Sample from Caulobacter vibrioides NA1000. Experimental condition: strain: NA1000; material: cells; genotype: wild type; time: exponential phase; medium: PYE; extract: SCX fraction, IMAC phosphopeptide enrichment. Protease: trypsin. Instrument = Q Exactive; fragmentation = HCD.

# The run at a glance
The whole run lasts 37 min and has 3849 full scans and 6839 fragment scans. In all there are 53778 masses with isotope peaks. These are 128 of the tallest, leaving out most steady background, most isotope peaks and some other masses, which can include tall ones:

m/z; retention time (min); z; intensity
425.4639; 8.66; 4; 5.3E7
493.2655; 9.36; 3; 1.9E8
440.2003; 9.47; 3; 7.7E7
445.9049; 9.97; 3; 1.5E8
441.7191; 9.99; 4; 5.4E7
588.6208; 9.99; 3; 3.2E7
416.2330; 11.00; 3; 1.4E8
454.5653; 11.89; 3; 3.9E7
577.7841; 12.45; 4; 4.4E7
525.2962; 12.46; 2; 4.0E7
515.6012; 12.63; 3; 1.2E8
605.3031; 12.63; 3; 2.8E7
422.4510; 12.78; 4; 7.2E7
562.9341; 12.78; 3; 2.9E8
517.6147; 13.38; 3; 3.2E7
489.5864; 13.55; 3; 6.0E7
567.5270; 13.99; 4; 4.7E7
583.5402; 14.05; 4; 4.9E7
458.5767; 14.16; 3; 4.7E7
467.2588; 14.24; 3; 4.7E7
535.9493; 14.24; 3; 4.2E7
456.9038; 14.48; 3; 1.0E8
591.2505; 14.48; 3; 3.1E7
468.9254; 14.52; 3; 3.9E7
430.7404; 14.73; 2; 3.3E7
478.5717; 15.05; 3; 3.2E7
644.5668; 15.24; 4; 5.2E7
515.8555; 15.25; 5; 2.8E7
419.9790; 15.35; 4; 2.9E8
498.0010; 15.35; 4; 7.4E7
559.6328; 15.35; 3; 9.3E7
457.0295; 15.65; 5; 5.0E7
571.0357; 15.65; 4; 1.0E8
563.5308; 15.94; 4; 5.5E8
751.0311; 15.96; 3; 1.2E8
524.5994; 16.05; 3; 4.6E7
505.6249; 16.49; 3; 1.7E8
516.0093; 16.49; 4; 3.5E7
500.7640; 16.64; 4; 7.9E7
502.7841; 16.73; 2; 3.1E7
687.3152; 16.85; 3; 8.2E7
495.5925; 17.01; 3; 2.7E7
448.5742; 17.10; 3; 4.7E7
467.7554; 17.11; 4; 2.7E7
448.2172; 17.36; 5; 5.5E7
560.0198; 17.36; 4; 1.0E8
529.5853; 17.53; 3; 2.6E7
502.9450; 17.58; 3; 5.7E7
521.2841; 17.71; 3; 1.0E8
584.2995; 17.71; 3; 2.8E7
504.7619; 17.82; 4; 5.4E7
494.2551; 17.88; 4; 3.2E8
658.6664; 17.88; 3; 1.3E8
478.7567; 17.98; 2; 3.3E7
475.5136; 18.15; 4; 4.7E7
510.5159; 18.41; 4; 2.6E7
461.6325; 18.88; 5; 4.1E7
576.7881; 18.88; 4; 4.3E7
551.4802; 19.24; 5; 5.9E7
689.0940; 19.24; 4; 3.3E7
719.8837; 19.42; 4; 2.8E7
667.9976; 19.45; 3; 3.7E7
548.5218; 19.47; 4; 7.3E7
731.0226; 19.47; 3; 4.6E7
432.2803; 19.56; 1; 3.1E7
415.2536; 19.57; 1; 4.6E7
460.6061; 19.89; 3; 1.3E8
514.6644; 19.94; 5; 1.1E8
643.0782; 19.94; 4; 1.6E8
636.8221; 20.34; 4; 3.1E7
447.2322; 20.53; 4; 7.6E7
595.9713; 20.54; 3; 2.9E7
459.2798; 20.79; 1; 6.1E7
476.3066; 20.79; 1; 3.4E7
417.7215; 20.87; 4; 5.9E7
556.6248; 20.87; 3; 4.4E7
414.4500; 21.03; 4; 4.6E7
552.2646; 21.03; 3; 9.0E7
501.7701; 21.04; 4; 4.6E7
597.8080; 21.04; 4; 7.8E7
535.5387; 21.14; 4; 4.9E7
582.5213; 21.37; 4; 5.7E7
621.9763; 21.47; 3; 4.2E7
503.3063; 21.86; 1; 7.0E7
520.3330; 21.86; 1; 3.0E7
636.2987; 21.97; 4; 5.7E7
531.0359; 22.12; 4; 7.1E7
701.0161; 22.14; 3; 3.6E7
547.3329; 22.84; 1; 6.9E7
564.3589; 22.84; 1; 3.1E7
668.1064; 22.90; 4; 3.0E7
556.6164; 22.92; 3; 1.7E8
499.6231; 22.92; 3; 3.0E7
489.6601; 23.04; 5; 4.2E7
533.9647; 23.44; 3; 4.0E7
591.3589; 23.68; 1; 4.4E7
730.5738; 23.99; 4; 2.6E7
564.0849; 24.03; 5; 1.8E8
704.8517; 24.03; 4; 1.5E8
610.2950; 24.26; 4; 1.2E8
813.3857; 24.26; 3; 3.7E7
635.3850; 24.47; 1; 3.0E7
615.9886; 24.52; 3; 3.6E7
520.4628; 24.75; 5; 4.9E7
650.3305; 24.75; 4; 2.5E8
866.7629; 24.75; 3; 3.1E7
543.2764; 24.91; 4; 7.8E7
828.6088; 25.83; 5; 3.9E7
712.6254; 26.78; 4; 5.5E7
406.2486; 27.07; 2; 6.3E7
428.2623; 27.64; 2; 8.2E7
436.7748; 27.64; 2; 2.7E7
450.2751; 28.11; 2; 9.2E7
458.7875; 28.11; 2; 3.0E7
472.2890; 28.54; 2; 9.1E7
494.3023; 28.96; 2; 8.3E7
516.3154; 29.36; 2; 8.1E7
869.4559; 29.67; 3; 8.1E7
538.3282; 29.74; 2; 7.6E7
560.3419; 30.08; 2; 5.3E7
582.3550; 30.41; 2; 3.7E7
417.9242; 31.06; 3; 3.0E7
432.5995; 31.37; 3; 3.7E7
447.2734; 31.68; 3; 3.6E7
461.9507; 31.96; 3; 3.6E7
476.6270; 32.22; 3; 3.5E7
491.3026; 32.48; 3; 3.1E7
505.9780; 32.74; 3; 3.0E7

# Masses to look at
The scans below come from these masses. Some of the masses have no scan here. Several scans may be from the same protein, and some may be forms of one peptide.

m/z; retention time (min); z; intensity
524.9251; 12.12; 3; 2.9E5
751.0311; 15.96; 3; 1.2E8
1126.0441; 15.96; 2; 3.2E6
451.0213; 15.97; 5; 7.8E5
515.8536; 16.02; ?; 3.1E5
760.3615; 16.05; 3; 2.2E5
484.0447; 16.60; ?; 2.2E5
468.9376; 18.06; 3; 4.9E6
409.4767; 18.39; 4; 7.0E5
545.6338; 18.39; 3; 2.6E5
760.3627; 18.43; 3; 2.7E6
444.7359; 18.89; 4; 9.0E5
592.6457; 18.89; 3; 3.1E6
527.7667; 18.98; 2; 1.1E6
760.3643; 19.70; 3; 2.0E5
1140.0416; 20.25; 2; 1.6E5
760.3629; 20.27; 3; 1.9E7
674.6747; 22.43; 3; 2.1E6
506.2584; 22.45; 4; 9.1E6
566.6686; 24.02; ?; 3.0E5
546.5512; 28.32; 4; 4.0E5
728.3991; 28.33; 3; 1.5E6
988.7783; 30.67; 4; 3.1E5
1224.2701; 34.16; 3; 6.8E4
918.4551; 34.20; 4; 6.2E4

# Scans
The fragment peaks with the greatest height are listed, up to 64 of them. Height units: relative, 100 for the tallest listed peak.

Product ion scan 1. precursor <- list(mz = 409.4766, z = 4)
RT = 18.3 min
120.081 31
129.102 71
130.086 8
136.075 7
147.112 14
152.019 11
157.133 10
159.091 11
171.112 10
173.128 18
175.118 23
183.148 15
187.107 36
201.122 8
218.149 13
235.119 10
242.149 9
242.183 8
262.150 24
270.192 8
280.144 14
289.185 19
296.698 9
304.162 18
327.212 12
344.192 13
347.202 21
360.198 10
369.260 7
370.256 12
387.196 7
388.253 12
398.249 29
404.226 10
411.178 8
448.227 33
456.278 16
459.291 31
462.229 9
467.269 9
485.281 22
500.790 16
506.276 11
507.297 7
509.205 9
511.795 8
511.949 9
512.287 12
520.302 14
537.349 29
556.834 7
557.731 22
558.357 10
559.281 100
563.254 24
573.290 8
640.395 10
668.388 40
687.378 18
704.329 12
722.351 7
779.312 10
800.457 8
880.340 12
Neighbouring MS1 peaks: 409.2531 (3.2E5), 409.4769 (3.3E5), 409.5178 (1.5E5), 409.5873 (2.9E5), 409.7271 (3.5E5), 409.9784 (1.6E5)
Putative peptide: TERTFSIIKPDATR
Reliability: 0.99
Peaks accounted for:
m/z 120.081: F immonium
m/z 175.118: y1
m/z 280.144: y5(2+)
m/z 344.192: y6(2+)
m/z 347.202: y3
m/z 387.196: b3
m/z 462.229: y4
m/z 500.790: y9(2+)
m/z 511.949: y13(3+)
m/z 512.287: y13(3+) M+1
m/z 559.281: y5
m/z 687.378: y6
m/z 704.329: b6-H2O
m/z 800.457: y7
Likely co-fragmented peptide: LVRPAMVAVAAK (3+), giving y1 147.112, y2 218.149, y3 289.185, b3 369.260, y4 388.253, y5 459.291, b5 537.349, y6 558.357, b6 668.388

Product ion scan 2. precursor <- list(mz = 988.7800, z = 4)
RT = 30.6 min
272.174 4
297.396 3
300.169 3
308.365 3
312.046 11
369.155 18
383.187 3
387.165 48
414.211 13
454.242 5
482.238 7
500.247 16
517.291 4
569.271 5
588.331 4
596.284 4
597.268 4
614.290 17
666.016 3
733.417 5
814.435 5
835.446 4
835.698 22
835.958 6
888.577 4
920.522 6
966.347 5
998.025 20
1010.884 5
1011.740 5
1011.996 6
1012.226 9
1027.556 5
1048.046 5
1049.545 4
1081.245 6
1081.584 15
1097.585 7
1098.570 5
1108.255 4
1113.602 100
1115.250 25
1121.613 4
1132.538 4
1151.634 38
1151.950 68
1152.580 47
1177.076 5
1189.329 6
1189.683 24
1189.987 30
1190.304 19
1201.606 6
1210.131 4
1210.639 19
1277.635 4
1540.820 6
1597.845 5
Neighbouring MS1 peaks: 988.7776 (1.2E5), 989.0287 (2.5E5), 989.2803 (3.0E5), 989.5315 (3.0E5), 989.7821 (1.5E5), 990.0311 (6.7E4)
Putative peptide: EAWLNPPDLVRIEPEVVPGYPDRVLPVSPEAGAELK
Reliability: 0.90
Peaks accounted for:
m/z 272.174: int. WL-CO
m/z 300.169: int. WL
m/z 369.155: b3-H2O
m/z 387.165: b3
m/z 414.211: int. WLN
m/z 482.238: b4-H2O
m/z 500.247: b4
m/z 517.291: y5
m/z 588.331: y6
m/z 596.284: b5-H2O
m/z 597.268: b5-NH3
m/z 614.290: b5
m/z 733.417: y14(2+)
m/z 814.435: y8
m/z 998.025: y19(2+)
m/z 1048.046: b19-NH3(2+)
m/z 1081.245: y30(3+)
m/z 1081.584: y30(3+) M+1
m/z 1097.585: y11
m/z 1113.602: y31(3+)
m/z 1151.634: y32(3+)
m/z 1189.329: y33(3+)
m/z 1201.606: y23-NH3(2+)
m/z 1210.131: y23(2+)

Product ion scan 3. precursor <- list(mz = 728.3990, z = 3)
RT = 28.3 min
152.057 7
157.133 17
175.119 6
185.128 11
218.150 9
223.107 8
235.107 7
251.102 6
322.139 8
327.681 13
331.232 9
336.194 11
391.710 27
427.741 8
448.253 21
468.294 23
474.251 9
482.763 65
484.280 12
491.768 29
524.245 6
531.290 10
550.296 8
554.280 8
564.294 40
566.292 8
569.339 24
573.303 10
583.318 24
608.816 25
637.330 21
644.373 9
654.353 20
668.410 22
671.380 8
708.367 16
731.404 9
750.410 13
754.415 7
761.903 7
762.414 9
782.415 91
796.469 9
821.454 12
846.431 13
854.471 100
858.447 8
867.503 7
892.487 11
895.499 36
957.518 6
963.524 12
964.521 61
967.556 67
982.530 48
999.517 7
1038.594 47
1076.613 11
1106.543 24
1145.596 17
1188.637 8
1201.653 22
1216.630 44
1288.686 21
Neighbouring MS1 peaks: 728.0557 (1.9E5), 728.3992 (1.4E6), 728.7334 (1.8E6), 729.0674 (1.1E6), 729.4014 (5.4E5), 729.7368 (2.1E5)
Putative peptide: RPLTDAQLSYALADVTHLAK
Reliability: 0.99
Peaks accounted for:
m/z 157.133: int. AL-CO
m/z 175.119: b3-H2O(2+)
m/z 185.128: int. AL
m/z 218.150: y2
m/z 223.107: int. SY-CO
m/z 235.107: int. YA
m/z 251.102: int. SY
m/z 322.139: int. SYA
m/z 327.681: b6(2+)
m/z 331.232: y3
m/z 391.710: b7(2+)
m/z 427.741: y8(2+)
m/z 448.253: b8(2+)
m/z 468.294: b4
m/z 482.763: b9-H2O(2+)
m/z 484.280: y9(2+)
m/z 491.768: b9(2+)
m/z 564.294: b10-H2O(2+)
m/z 566.292: b5-NH3
m/z 569.339: y5
m/z 573.303: b10(2+)
m/z 583.318: b5
m/z 608.816: b11(2+)
m/z 637.330: b6-NH3
m/z 654.353: b6
m/z 668.410: y6
m/z 754.415: a7
m/z 782.415: b7
m/z 854.471: y8
m/z 858.447: b16(2+)
m/z 867.503: a8
m/z 895.499: b8
m/z 964.521: b9-H2O
m/z 967.556: y9
m/z 982.530: b9
m/z 1038.594: y10
m/z 1145.596: b10
m/z 1188.637: a11
m/z 1201.653: y11
m/z 1216.630: b11
m/z 1288.686: y12

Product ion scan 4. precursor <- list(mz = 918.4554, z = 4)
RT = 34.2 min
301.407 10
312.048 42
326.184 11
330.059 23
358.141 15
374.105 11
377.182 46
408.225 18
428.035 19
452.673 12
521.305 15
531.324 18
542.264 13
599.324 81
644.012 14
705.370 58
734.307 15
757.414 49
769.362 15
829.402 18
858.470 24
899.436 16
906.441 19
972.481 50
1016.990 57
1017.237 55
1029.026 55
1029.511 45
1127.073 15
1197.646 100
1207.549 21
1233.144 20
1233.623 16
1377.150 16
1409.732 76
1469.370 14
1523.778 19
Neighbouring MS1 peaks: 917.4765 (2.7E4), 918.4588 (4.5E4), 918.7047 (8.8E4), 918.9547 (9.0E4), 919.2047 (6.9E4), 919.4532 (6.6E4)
Putative peptide: GAFTPEMIASMAPNPVIFAMANPDPEITPEEVKR
Reliability: 0.90
Peaks accounted for:
m/z 358.141: int. PEM
m/z 377.182: b4
m/z 408.225: int. PNPV
m/z 521.305: int. PNPVI
m/z 531.324: y4
m/z 542.264: int. PEMIA
m/z 599.324: y10(2+)
m/z 705.370: y12(2+)
m/z 734.307: b7
m/z 757.414: y6
m/z 829.402: b8-H2O
m/z 858.470: y7
m/z 972.481: y17(2+)
m/z 1029.026: y18(2+)
m/z 1127.073: y20(2+)
m/z 1197.646: y10
m/z 1207.549: b12
m/z 1409.732: y12
m/z 1523.778: y13

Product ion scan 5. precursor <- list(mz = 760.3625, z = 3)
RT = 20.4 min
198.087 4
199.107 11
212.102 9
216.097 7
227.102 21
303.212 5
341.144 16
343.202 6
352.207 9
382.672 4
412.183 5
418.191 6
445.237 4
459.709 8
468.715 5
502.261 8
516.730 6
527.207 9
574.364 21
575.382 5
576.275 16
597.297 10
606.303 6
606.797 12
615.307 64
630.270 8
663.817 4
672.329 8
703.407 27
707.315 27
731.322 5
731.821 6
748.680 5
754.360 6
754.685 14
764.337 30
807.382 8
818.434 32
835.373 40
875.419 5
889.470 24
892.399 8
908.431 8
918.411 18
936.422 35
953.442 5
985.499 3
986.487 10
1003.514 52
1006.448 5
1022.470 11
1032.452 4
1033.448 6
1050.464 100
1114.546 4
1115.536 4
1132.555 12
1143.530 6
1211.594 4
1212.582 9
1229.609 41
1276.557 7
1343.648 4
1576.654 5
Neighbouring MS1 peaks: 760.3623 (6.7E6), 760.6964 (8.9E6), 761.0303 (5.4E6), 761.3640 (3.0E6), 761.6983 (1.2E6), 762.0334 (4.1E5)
Putative peptide: [Formyl]-YREVMGATNPENADEGTIRK
Reliability: 0.85
Peaks accounted for:
m/z 198.087: int. TN-H2O
m/z 199.107: int. PE-CO
m/z 212.102: int. NP
m/z 216.097: int. TN
m/z 227.102: int. PE
m/z 303.212: y2
m/z 341.144: int. NPE
m/z 343.202: y6-H2O(2+)
m/z 352.207: y6(2+)
m/z 382.672: b6(2+)
m/z 412.183: int. PENA
m/z 418.191: b7(2+)
m/z 445.237: y8(2+)
m/z 459.709: b8-H2O(2+)
m/z 468.715: b8(2+)
m/z 502.261: y9(2+)
m/z 516.730: b9-H2O(2+)
m/z 527.207: int. PENAD
m/z 574.364: y5
m/z 576.275: b4
m/z 606.303: y11-H2O(2+)
m/z 606.797: y11-NH3(2+)
m/z 615.307: y11(2+)
m/z 630.270: b11-NH3(2+)
m/z 663.817: y12-NH3(2+)
m/z 672.329: y12(2+)
m/z 703.407: y6
m/z 707.315: b5
m/z 731.322: b13(2+)
m/z 731.821: b13(2+) M+1
m/z 754.360: prec-H2O(3+)
m/z 754.685: prec-NH3(3+)
m/z 764.337: b6
m/z 807.382: a7
m/z 818.434: y7
m/z 835.373: b7
m/z 889.470: y8
m/z 908.431: a8
m/z 918.411: b8-H2O
m/z 936.422: b8
m/z 985.499: y9-H2O
m/z 986.487: y9-NH3
m/z 1003.514: y9
m/z 1022.470: a9
m/z 1032.452: b9-H2O
m/z 1050.464: b9
m/z 1114.546: y10-H2O
m/z 1115.536: y10-NH3
m/z 1132.555: y10
m/z 1211.594: y11-H2O
m/z 1212.582: y11-NH3
m/z 1229.609: y11
m/z 1276.557: b11
m/z 1343.648: y12
m/z 1576.654: b14

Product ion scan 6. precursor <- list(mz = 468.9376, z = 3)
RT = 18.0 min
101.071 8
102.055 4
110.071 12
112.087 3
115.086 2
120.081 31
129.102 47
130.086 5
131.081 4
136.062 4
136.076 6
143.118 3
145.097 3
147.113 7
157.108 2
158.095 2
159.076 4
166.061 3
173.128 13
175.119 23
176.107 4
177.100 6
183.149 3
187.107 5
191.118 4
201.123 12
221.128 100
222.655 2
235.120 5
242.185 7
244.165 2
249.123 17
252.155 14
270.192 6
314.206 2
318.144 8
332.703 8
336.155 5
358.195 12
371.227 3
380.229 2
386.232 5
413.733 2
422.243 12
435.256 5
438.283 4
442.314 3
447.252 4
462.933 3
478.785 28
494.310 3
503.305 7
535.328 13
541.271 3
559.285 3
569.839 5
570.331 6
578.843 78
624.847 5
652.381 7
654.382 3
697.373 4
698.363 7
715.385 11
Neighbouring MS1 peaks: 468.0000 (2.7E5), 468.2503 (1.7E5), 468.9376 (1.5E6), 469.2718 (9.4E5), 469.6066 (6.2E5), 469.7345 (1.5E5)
Putative peptide: TFSIIKPDATRR
Reliability: 0.99
Peaks accounted for:
m/z 112.087: R-NH3 immonium
m/z 120.081: F immonium
m/z 157.108: y1-H2O
m/z 158.095: y1-NH3
m/z 173.128: int. SI-CO
m/z 175.119: y1
m/z 201.123: int. SI
m/z 221.128: a2
m/z 242.185: int. IK
m/z 249.123: b2
m/z 252.155: y4(2+)
m/z 314.206: int. SII
m/z 318.144: b3-H2O
m/z 336.155: b3
m/z 358.195: y6(2+)
m/z 386.232: y10(3+)
m/z 413.733: y7-NH3(2+)
m/z 422.243: y7(2+)
m/z 435.256: y11(3+)
m/z 462.933: prec-H2O(3+)
m/z 478.785: y8(2+)
m/z 503.305: y4
m/z 535.328: y9(2+)
m/z 541.271: int. PDATR
m/z 569.839: y10-H2O(2+)
m/z 570.331: y10-NH3(2+)
m/z 578.843: y10(2+)
m/z 652.381: y11(2+)
m/z 697.373: y6-H2O
m/z 698.363: y6-NH3
m/z 715.385: y6

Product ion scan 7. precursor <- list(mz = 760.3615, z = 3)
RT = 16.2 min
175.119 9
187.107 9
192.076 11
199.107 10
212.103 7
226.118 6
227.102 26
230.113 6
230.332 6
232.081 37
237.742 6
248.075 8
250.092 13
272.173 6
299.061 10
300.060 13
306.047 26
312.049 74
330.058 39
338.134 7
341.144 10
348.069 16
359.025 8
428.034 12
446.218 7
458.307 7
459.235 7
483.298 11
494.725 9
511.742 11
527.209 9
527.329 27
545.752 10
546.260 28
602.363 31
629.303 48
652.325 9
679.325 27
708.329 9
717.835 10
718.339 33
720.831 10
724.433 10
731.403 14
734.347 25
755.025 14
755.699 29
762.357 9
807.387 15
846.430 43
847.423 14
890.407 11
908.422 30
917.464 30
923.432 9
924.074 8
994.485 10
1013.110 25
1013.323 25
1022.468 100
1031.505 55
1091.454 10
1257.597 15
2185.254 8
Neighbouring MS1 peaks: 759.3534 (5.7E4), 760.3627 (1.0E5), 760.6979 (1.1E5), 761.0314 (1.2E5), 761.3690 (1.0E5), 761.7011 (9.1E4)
Putative peptide: YREVMGATNPENADEGTIRK[Formyl]
Reliability: 0.30
Other candidates: YREVMGATNPENADEGT[Formyl]IRK - 0.05
The peaks do not settle the modification site.
Peaks accounted for (best match):
m/z 199.107: int. PE-CO
m/z 212.103: int. NP
m/z 227.102: int. PE
m/z 230.113: int. GAT
m/z 341.144: int. NPE
m/z 459.235: y8(2+)
m/z 511.742: b9(2+)
m/z 527.209: int. PENAD
m/z 527.329: y4-H2O
m/z 602.363: y5
m/z 629.303: y11(2+)
m/z 679.325: b5
m/z 708.329: b13-H2O(2+)
m/z 718.339: b6-H2O
m/z 731.403: y6
m/z 807.387: b7
m/z 846.430: y7
m/z 890.407: b8-H2O
m/z 908.422: b8
m/z 917.464: y8
m/z 1022.468: b9
m/z 1031.505: y9
m/z 1257.597: y11

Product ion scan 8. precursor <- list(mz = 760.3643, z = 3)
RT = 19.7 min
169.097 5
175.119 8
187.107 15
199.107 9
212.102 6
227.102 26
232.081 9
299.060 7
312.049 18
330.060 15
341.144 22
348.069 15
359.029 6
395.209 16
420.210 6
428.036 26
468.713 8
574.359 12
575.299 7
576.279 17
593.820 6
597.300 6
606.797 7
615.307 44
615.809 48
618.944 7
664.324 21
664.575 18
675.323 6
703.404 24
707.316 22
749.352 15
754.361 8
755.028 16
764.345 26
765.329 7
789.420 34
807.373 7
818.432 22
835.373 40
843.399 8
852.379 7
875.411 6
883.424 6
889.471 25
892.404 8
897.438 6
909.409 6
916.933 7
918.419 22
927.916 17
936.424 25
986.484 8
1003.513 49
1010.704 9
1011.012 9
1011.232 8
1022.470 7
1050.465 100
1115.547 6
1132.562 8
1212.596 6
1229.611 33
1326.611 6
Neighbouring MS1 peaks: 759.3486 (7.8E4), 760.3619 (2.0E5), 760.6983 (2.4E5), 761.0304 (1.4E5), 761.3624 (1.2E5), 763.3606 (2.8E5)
Same precursor as scan 5. Recurring here: scan 5's y5, y6, y7, y8, y9, y10, y11 and y11(2+).
Putative peptide: [Formyl]-YREVMGATNPENADEGTIRK
Reliability: 0.80
Peaks accounted for:
m/z 199.107: int. PE-CO
m/z 212.102: int. NP
m/z 227.102: int. PE
m/z 341.144: int. NPE
m/z 468.713: b8(2+)
m/z 574.359: y5
m/z 576.279: b4
m/z 606.797: y11-NH3(2+)
m/z 615.307: y11(2+)
m/z 615.809: y11(2+) M+1
m/z 703.404: y6
m/z 707.316: b5
m/z 754.361: prec-H2O(3+)
m/z 764.345: b6
m/z 818.432: y7
m/z 835.373: b7
m/z 843.399: y16-H2O(2+)
m/z 889.471: y8
m/z 918.419: b8-H2O
m/z 936.424: b8
m/z 986.484: y9-NH3
m/z 1003.513: y9
m/z 1022.470: a9
m/z 1050.465: b9
m/z 1132.562: y10
m/z 1212.596: y11-NH3
m/z 1229.611: y11
m/z 1326.611: y12-NH3

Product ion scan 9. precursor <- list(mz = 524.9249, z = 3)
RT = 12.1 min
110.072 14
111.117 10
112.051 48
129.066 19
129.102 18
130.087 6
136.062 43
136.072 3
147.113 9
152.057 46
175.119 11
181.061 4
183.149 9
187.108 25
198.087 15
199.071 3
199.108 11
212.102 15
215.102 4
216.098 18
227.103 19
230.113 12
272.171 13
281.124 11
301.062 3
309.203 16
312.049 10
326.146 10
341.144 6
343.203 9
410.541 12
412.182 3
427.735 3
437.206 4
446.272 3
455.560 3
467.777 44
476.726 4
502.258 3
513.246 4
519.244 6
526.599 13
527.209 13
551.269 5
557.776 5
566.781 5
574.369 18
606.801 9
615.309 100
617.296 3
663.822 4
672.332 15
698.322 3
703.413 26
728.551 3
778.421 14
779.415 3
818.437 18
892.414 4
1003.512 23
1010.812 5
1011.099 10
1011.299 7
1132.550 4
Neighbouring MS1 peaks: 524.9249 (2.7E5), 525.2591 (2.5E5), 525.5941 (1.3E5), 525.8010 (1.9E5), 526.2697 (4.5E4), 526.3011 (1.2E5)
Relative to scan 5, this peptide measures about 706.31 Da lighter. Recurring here: that scan's y5, y6, y7, y9, y9(2+), y10, y11(2+) and y12(2+). Moved by the same mass: that scan's b7 to 129.066 (b2 here), b8 to 230.113 (b3 here).
Putative peptide: GATNPENADEGTIRK
Reliability: 0.99
Peaks accounted for:
m/z 129.066: b2
m/z 129.102: y1-H2O
m/z 130.087: y1-NH3
m/z 147.113: y1
m/z 212.102: b3-H2O
m/z 230.113: b3
m/z 326.146: b4-H2O
m/z 341.144: int. NPE
m/z 343.203: y6-H2O(2+)
m/z 412.182: int. PENA
m/z 502.258: y9(2+)
m/z 519.244: prec-NH3(3+)
m/z 527.209: int. PENAD
m/z 557.776: y10-H2O(2+)
m/z 566.781: y10(2+)
m/z 574.369: y5
m/z 606.801: y11-NH3(2+)
m/z 615.309: y11(2+)
m/z 663.822: y12-NH3(2+)
m/z 672.332: y12(2+)
m/z 703.413: y6
m/z 818.437: y7
m/z 1003.512: y9
m/z 1132.550: y10

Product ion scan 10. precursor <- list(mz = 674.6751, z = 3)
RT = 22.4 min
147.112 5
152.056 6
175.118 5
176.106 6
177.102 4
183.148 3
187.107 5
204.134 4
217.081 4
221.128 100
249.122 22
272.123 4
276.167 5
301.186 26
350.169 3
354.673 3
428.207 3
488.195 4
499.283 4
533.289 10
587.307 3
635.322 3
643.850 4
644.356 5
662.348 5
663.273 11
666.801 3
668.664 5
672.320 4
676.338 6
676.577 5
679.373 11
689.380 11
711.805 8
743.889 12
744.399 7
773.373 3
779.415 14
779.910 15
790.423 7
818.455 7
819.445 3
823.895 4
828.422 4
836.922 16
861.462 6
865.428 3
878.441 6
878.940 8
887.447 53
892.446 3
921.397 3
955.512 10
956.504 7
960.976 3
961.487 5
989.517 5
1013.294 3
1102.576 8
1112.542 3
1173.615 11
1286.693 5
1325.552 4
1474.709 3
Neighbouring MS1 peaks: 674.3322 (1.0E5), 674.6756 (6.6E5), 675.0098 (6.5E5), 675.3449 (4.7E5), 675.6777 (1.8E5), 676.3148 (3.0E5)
Putative peptide: TFTDAEALAFHRYPTPGK
Reliability: 0.99
Peaks accounted for:
m/z 147.112: y1
m/z 187.107: y2-NH3
m/z 204.134: y2
m/z 217.081: int. TD
m/z 221.128: a2
m/z 249.122: b2
m/z 272.123: int. AEA
m/z 301.186: y3
m/z 350.169: b3
m/z 499.283: y5
m/z 587.307: y10(2+)
m/z 643.850: y11(2+)
m/z 644.356: y11(2+) M+1
m/z 662.348: y6
m/z 668.664: prec-H2O(3+)
m/z 672.320: b12-NH3(2+)
m/z 679.373: y12(2+)
m/z 743.889: y13(2+)
m/z 779.415: y14(2+)
m/z 779.910: y14(2+) M+1
m/z 818.455: y7
m/z 836.922: y15(2+)
m/z 878.441: y16-H2O(2+)
m/z 878.940: y16-NH3(2+)
m/z 887.447: y16(2+)
m/z 955.512: y8
m/z 960.976: y17(2+)
m/z 1102.576: y9
m/z 1173.615: y10
m/z 1286.693: y11

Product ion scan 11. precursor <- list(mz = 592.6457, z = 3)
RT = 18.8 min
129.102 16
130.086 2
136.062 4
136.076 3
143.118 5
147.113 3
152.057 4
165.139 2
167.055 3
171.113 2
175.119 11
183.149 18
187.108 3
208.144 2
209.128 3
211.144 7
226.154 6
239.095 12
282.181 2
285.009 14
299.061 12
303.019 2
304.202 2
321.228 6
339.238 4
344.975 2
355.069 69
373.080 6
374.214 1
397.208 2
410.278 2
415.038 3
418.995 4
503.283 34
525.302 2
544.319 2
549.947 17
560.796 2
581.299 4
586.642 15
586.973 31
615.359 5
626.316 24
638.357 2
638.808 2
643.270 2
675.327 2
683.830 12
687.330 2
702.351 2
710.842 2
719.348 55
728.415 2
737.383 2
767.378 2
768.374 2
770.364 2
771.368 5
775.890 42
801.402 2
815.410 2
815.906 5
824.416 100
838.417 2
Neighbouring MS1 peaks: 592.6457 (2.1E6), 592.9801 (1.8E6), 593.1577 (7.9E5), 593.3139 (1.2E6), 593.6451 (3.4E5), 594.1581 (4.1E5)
Putative peptide: KPIADMDAYRAGLAQR
Reliability: 0.99
Peaks accounted for:
m/z 136.076: Y immonium
m/z 143.118: int. GL-CO
m/z 171.113: int. GL
m/z 175.119: y1
m/z 183.149: int. PI-CO
m/z 208.144: b2-H2O
m/z 209.128: b2-NH3
m/z 211.144: int. PI
m/z 226.154: b2
m/z 282.181: int. PIA
m/z 321.228: b3-H2O
m/z 339.238: b3
m/z 374.214: y3
m/z 397.208: int. PIAD
m/z 410.278: b4
m/z 503.283: y9(2+)
m/z 525.302: b5
m/z 544.319: y5
m/z 549.947: y15(3+)
m/z 560.796: y10(2+)
m/z 586.642: prec-H2O(3+)
m/z 586.973: prec-NH3(3+)
m/z 615.359: y6
m/z 626.316: y11(2+)
m/z 643.270: int. PIADMD
m/z 683.830: y12(2+)
m/z 710.842: y13-NH3(2+)
m/z 719.348: y13(2+)
m/z 737.383: b14(2+)
m/z 767.378: y14-NH3(2+)
m/z 771.368: b7
m/z 775.890: y14(2+)
m/z 801.402: b15(2+)
m/z 815.410: y15-H2O(2+)
m/z 815.906: y15-NH3(2+)
m/z 824.416: y15(2+)

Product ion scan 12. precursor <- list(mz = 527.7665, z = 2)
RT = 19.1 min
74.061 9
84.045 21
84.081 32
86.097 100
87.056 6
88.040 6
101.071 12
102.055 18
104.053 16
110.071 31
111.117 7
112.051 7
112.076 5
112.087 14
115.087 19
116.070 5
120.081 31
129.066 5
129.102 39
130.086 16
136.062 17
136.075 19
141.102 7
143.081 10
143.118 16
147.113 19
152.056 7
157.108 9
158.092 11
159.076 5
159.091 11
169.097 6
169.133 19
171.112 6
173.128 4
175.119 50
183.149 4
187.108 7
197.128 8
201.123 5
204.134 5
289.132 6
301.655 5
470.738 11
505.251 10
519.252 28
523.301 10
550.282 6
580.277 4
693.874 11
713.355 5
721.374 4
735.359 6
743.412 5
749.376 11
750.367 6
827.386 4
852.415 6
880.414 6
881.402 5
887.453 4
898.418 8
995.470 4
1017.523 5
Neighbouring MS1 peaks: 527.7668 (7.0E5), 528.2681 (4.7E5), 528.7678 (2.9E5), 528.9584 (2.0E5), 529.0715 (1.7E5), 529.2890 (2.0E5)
Putative peptide: RANYPFMR
Reliability: 0.99
Peaks accounted for:
m/z 87.056: N immonium
m/z 104.053: M immonium
m/z 112.087: R-NH3 immonium
m/z 120.081: F immonium
m/z 136.075: Y immonium
m/z 157.108: y1-H2O
m/z 158.092: y1-NH3
m/z 175.119: y1
m/z 289.132: y2-NH3
m/z 301.655: b5(2+)
m/z 505.251: b4
m/z 519.252: prec-NH3(2+)
m/z 550.282: y4
m/z 721.374: a6
m/z 749.376: b6
m/z 827.386: y6
m/z 852.415: a7
m/z 880.414: b7
m/z 881.402: y7-NH3
m/z 898.418: y7

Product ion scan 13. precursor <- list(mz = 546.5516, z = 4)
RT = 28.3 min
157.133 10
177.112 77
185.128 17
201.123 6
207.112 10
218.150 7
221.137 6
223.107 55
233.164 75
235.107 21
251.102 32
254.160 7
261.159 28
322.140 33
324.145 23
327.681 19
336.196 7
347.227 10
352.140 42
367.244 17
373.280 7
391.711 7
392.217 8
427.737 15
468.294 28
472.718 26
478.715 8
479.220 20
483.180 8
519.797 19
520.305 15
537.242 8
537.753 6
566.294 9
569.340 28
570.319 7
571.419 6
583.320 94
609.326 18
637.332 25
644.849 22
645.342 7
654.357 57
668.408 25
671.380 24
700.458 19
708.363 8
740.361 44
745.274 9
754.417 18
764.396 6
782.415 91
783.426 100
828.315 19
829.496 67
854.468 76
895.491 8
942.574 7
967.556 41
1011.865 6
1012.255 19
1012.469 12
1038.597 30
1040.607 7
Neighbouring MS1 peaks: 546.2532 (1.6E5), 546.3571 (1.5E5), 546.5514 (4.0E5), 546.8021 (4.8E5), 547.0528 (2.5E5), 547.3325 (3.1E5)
The same neutral mass as scan 3, at another charge and at about the same time. Recurring here: that scan's b8, y2, y5, y6, y8, y8(2+), y9 and y10.
Putative peptide: RPLTDAQLSYALADVTHLAK
Reliability: 0.99
Peaks accounted for:
m/z 157.133: int. AL-CO
m/z 185.128: int. AL
m/z 201.123: y2-NH3
m/z 207.112: int. YA-CO
m/z 218.150: y2
m/z 223.107: int. SY-CO
m/z 235.107: int. YA
m/z 251.102: int. SY
m/z 254.160: b2
m/z 322.140: int. SYA
m/z 327.681: b6(2+)
m/z 367.244: b3
m/z 391.711: b7(2+)
m/z 392.217: y7(2+)
m/z 427.737: y8(2+)
m/z 468.294: b4
m/z 519.797: y10(2+)
m/z 566.294: b5-NH3
m/z 569.340: y5
m/z 583.320: b5
m/z 637.332: b6-NH3
m/z 644.849: y12(2+)
m/z 654.357: b6
m/z 668.408: y6
m/z 754.417: a7
m/z 764.396: b7-H2O
m/z 782.415: b7
m/z 783.426: y7
m/z 854.468: y8
m/z 895.491: b8
m/z 967.556: y9
m/z 1038.597: y10

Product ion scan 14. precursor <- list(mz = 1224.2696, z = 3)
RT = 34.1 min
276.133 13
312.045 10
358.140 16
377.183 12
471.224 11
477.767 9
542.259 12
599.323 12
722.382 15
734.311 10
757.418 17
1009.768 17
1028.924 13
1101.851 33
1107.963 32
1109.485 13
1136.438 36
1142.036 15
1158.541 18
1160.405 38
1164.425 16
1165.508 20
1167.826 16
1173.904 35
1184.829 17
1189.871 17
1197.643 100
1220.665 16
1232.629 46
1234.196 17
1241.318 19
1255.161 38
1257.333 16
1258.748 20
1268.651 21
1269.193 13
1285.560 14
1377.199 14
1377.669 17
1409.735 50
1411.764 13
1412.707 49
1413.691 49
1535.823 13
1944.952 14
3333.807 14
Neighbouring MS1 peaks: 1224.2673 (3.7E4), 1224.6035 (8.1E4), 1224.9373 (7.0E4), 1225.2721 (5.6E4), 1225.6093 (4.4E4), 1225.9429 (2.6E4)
The same neutral mass as scan 4, at another charge and at about the same time. Shared peaks include that scan's b4, b7, y6, y10, y10(2+) and y12.
Putative peptide: GAFTPEMIASMAPNPVIFAMANPDPEITPEEVKR
Reliability: 0.90
Peaks accounted for:
m/z 276.133: b3
m/z 358.140: int. PEM
m/z 377.183: b4
m/z 471.224: int. PEMI
m/z 477.767: y8-NH3(2+)
m/z 599.323: y10(2+)
m/z 734.311: b7
m/z 757.418: y6
m/z 1197.643: y10
m/z 1232.629: y22(2+)
m/z 1377.199: y25(2+)
m/z 1409.735: y12
m/z 1412.707: y26(2+)

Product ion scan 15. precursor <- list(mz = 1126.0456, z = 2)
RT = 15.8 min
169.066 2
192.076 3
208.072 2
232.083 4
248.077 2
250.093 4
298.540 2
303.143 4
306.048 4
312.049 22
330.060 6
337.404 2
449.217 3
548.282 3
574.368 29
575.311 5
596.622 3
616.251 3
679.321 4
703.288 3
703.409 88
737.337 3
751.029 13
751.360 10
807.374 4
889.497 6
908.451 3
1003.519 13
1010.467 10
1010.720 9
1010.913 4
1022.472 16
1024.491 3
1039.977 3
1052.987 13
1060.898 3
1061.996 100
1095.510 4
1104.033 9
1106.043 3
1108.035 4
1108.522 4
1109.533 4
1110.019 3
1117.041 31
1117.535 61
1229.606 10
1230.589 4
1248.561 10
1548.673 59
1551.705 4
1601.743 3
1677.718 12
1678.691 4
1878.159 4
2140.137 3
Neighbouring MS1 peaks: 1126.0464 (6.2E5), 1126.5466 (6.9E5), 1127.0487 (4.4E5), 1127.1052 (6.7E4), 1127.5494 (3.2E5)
Compared with scan 5, this peptide measures about 27.99 Da lighter. The peaks in common include that scan's y5, y6, y9 and y11. Shifted by that mass: that scan's b4 to 548.282, b5 to 679.321, b7 to 807.374, b9 to 1022.472, b11 to 1248.561.
Putative peptide: YREVMGATNPENADEGTIRK
Reliability: 0.90
Peaks accounted for:
m/z 303.143: b2-NH3
m/z 449.217: b3
m/z 548.282: b4
m/z 574.368: y5
m/z 679.321: b5
m/z 703.409: y6
m/z 807.374: b7
m/z 1003.519: y9
m/z 1022.472: b9
m/z 1052.987: b19(2+)
m/z 1117.041: prec-H2O(2+)
m/z 1117.535: prec-NH3(2+)
m/z 1229.606: y11
m/z 1248.561: b11
m/z 1548.673: b14
m/z 1677.718: b15

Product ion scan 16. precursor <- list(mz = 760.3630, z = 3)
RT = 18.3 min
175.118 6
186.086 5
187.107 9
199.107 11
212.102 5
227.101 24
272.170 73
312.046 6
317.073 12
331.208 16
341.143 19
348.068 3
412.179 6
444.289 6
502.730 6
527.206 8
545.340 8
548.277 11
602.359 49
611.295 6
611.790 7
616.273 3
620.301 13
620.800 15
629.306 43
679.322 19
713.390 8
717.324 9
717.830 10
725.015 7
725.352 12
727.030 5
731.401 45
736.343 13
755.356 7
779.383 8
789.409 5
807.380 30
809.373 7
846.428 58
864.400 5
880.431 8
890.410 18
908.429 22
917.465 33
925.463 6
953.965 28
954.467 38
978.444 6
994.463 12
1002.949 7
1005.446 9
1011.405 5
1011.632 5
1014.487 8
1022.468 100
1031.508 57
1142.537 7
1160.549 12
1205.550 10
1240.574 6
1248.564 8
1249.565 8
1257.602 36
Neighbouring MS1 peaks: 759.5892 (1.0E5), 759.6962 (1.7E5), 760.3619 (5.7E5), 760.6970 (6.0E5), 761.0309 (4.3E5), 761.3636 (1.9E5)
Putative peptide: not identified

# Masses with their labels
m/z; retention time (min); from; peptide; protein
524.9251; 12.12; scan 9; GATNPENADEGTIRK; ndk
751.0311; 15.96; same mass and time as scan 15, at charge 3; YREVMGATNPENADEGTIRK; ndk
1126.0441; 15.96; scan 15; YREVMGATNPENADEGTIRK; ndk
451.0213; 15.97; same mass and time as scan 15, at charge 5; YREVMGATNPENADEGTIRK; ndk
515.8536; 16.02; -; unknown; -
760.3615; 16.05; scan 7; YREVMGATNPENADEGTIRK[Formyl] (only a guess); ndk, if the peptide is right
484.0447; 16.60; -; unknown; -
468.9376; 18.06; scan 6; TFSIIKPDATRR; ndk
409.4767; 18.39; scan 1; TERTFSIIKPDATR; ndk
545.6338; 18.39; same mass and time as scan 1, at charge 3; TERTFSIIKPDATR; ndk
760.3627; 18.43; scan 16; unknown; -
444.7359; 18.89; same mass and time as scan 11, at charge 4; KPIADMDAYRAGLAQR; NADP-dependent malic enzyme (A0A0H3CFK2)
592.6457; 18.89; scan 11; KPIADMDAYRAGLAQR; NADP-dependent malic enzyme (A0A0H3CFK2)
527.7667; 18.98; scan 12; RANYPFMR; NADP-dependent malic enzyme (A0A0H3CFK2)
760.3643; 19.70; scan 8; [Formyl]-YREVMGATNPENADEGTIRK (uncertain); ndk, if the peptide is right
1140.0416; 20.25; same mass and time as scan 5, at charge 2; [Formyl]-YREVMGATNPENADEGTIRK; ndk
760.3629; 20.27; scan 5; [Formyl]-YREVMGATNPENADEGTIRK; ndk
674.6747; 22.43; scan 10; TFTDAEALAFHRYPTPGK; NADP-dependent malic enzyme (A0A0H3CFK2)
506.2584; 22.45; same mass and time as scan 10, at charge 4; TFTDAEALAFHRYPTPGK; NADP-dependent malic enzyme (A0A0H3CFK2)
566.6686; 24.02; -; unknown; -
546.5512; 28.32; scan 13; RPLTDAQLSYALADVTHLAK; rnd
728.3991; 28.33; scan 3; RPLTDAQLSYALADVTHLAK; rnd
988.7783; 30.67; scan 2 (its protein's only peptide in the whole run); EAWLNPPDLVRIEPEVVPGYPDRVLPVSPEAGAELK; site-specific DNA-methyltransferase (adenine-specific) (A0A0H3C6H9) (rests on one peptide)
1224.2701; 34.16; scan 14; GAFTPEMIASMAPNPVIFAMANPDPEITPEEVKR; NADP-dependent malic enzyme (A0A0H3CFK2)
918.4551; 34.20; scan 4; GAFTPEMIASMAPNPVIFAMANPDPEITPEEVKR; NADP-dependent malic enzyme (A0A0H3CFK2)

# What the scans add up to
- Scans 1, 5, 6, 9 and 15: 4 peptides of Nucleoside diphosphate kinase (ndk, B8GW43). These scans cover residues 2-16 and 85-104 of its 139 residues. Scans 7 and 8 may belong here too.
- Scans 4, 10, 11, 12 and 14: 4 peptides of NADP-dependent malic enzyme (CCNA_03663, A0A0H3CFK2). These scans cover residues 13-30, 276-309, 417-432 and 686-693 of its 766 residues.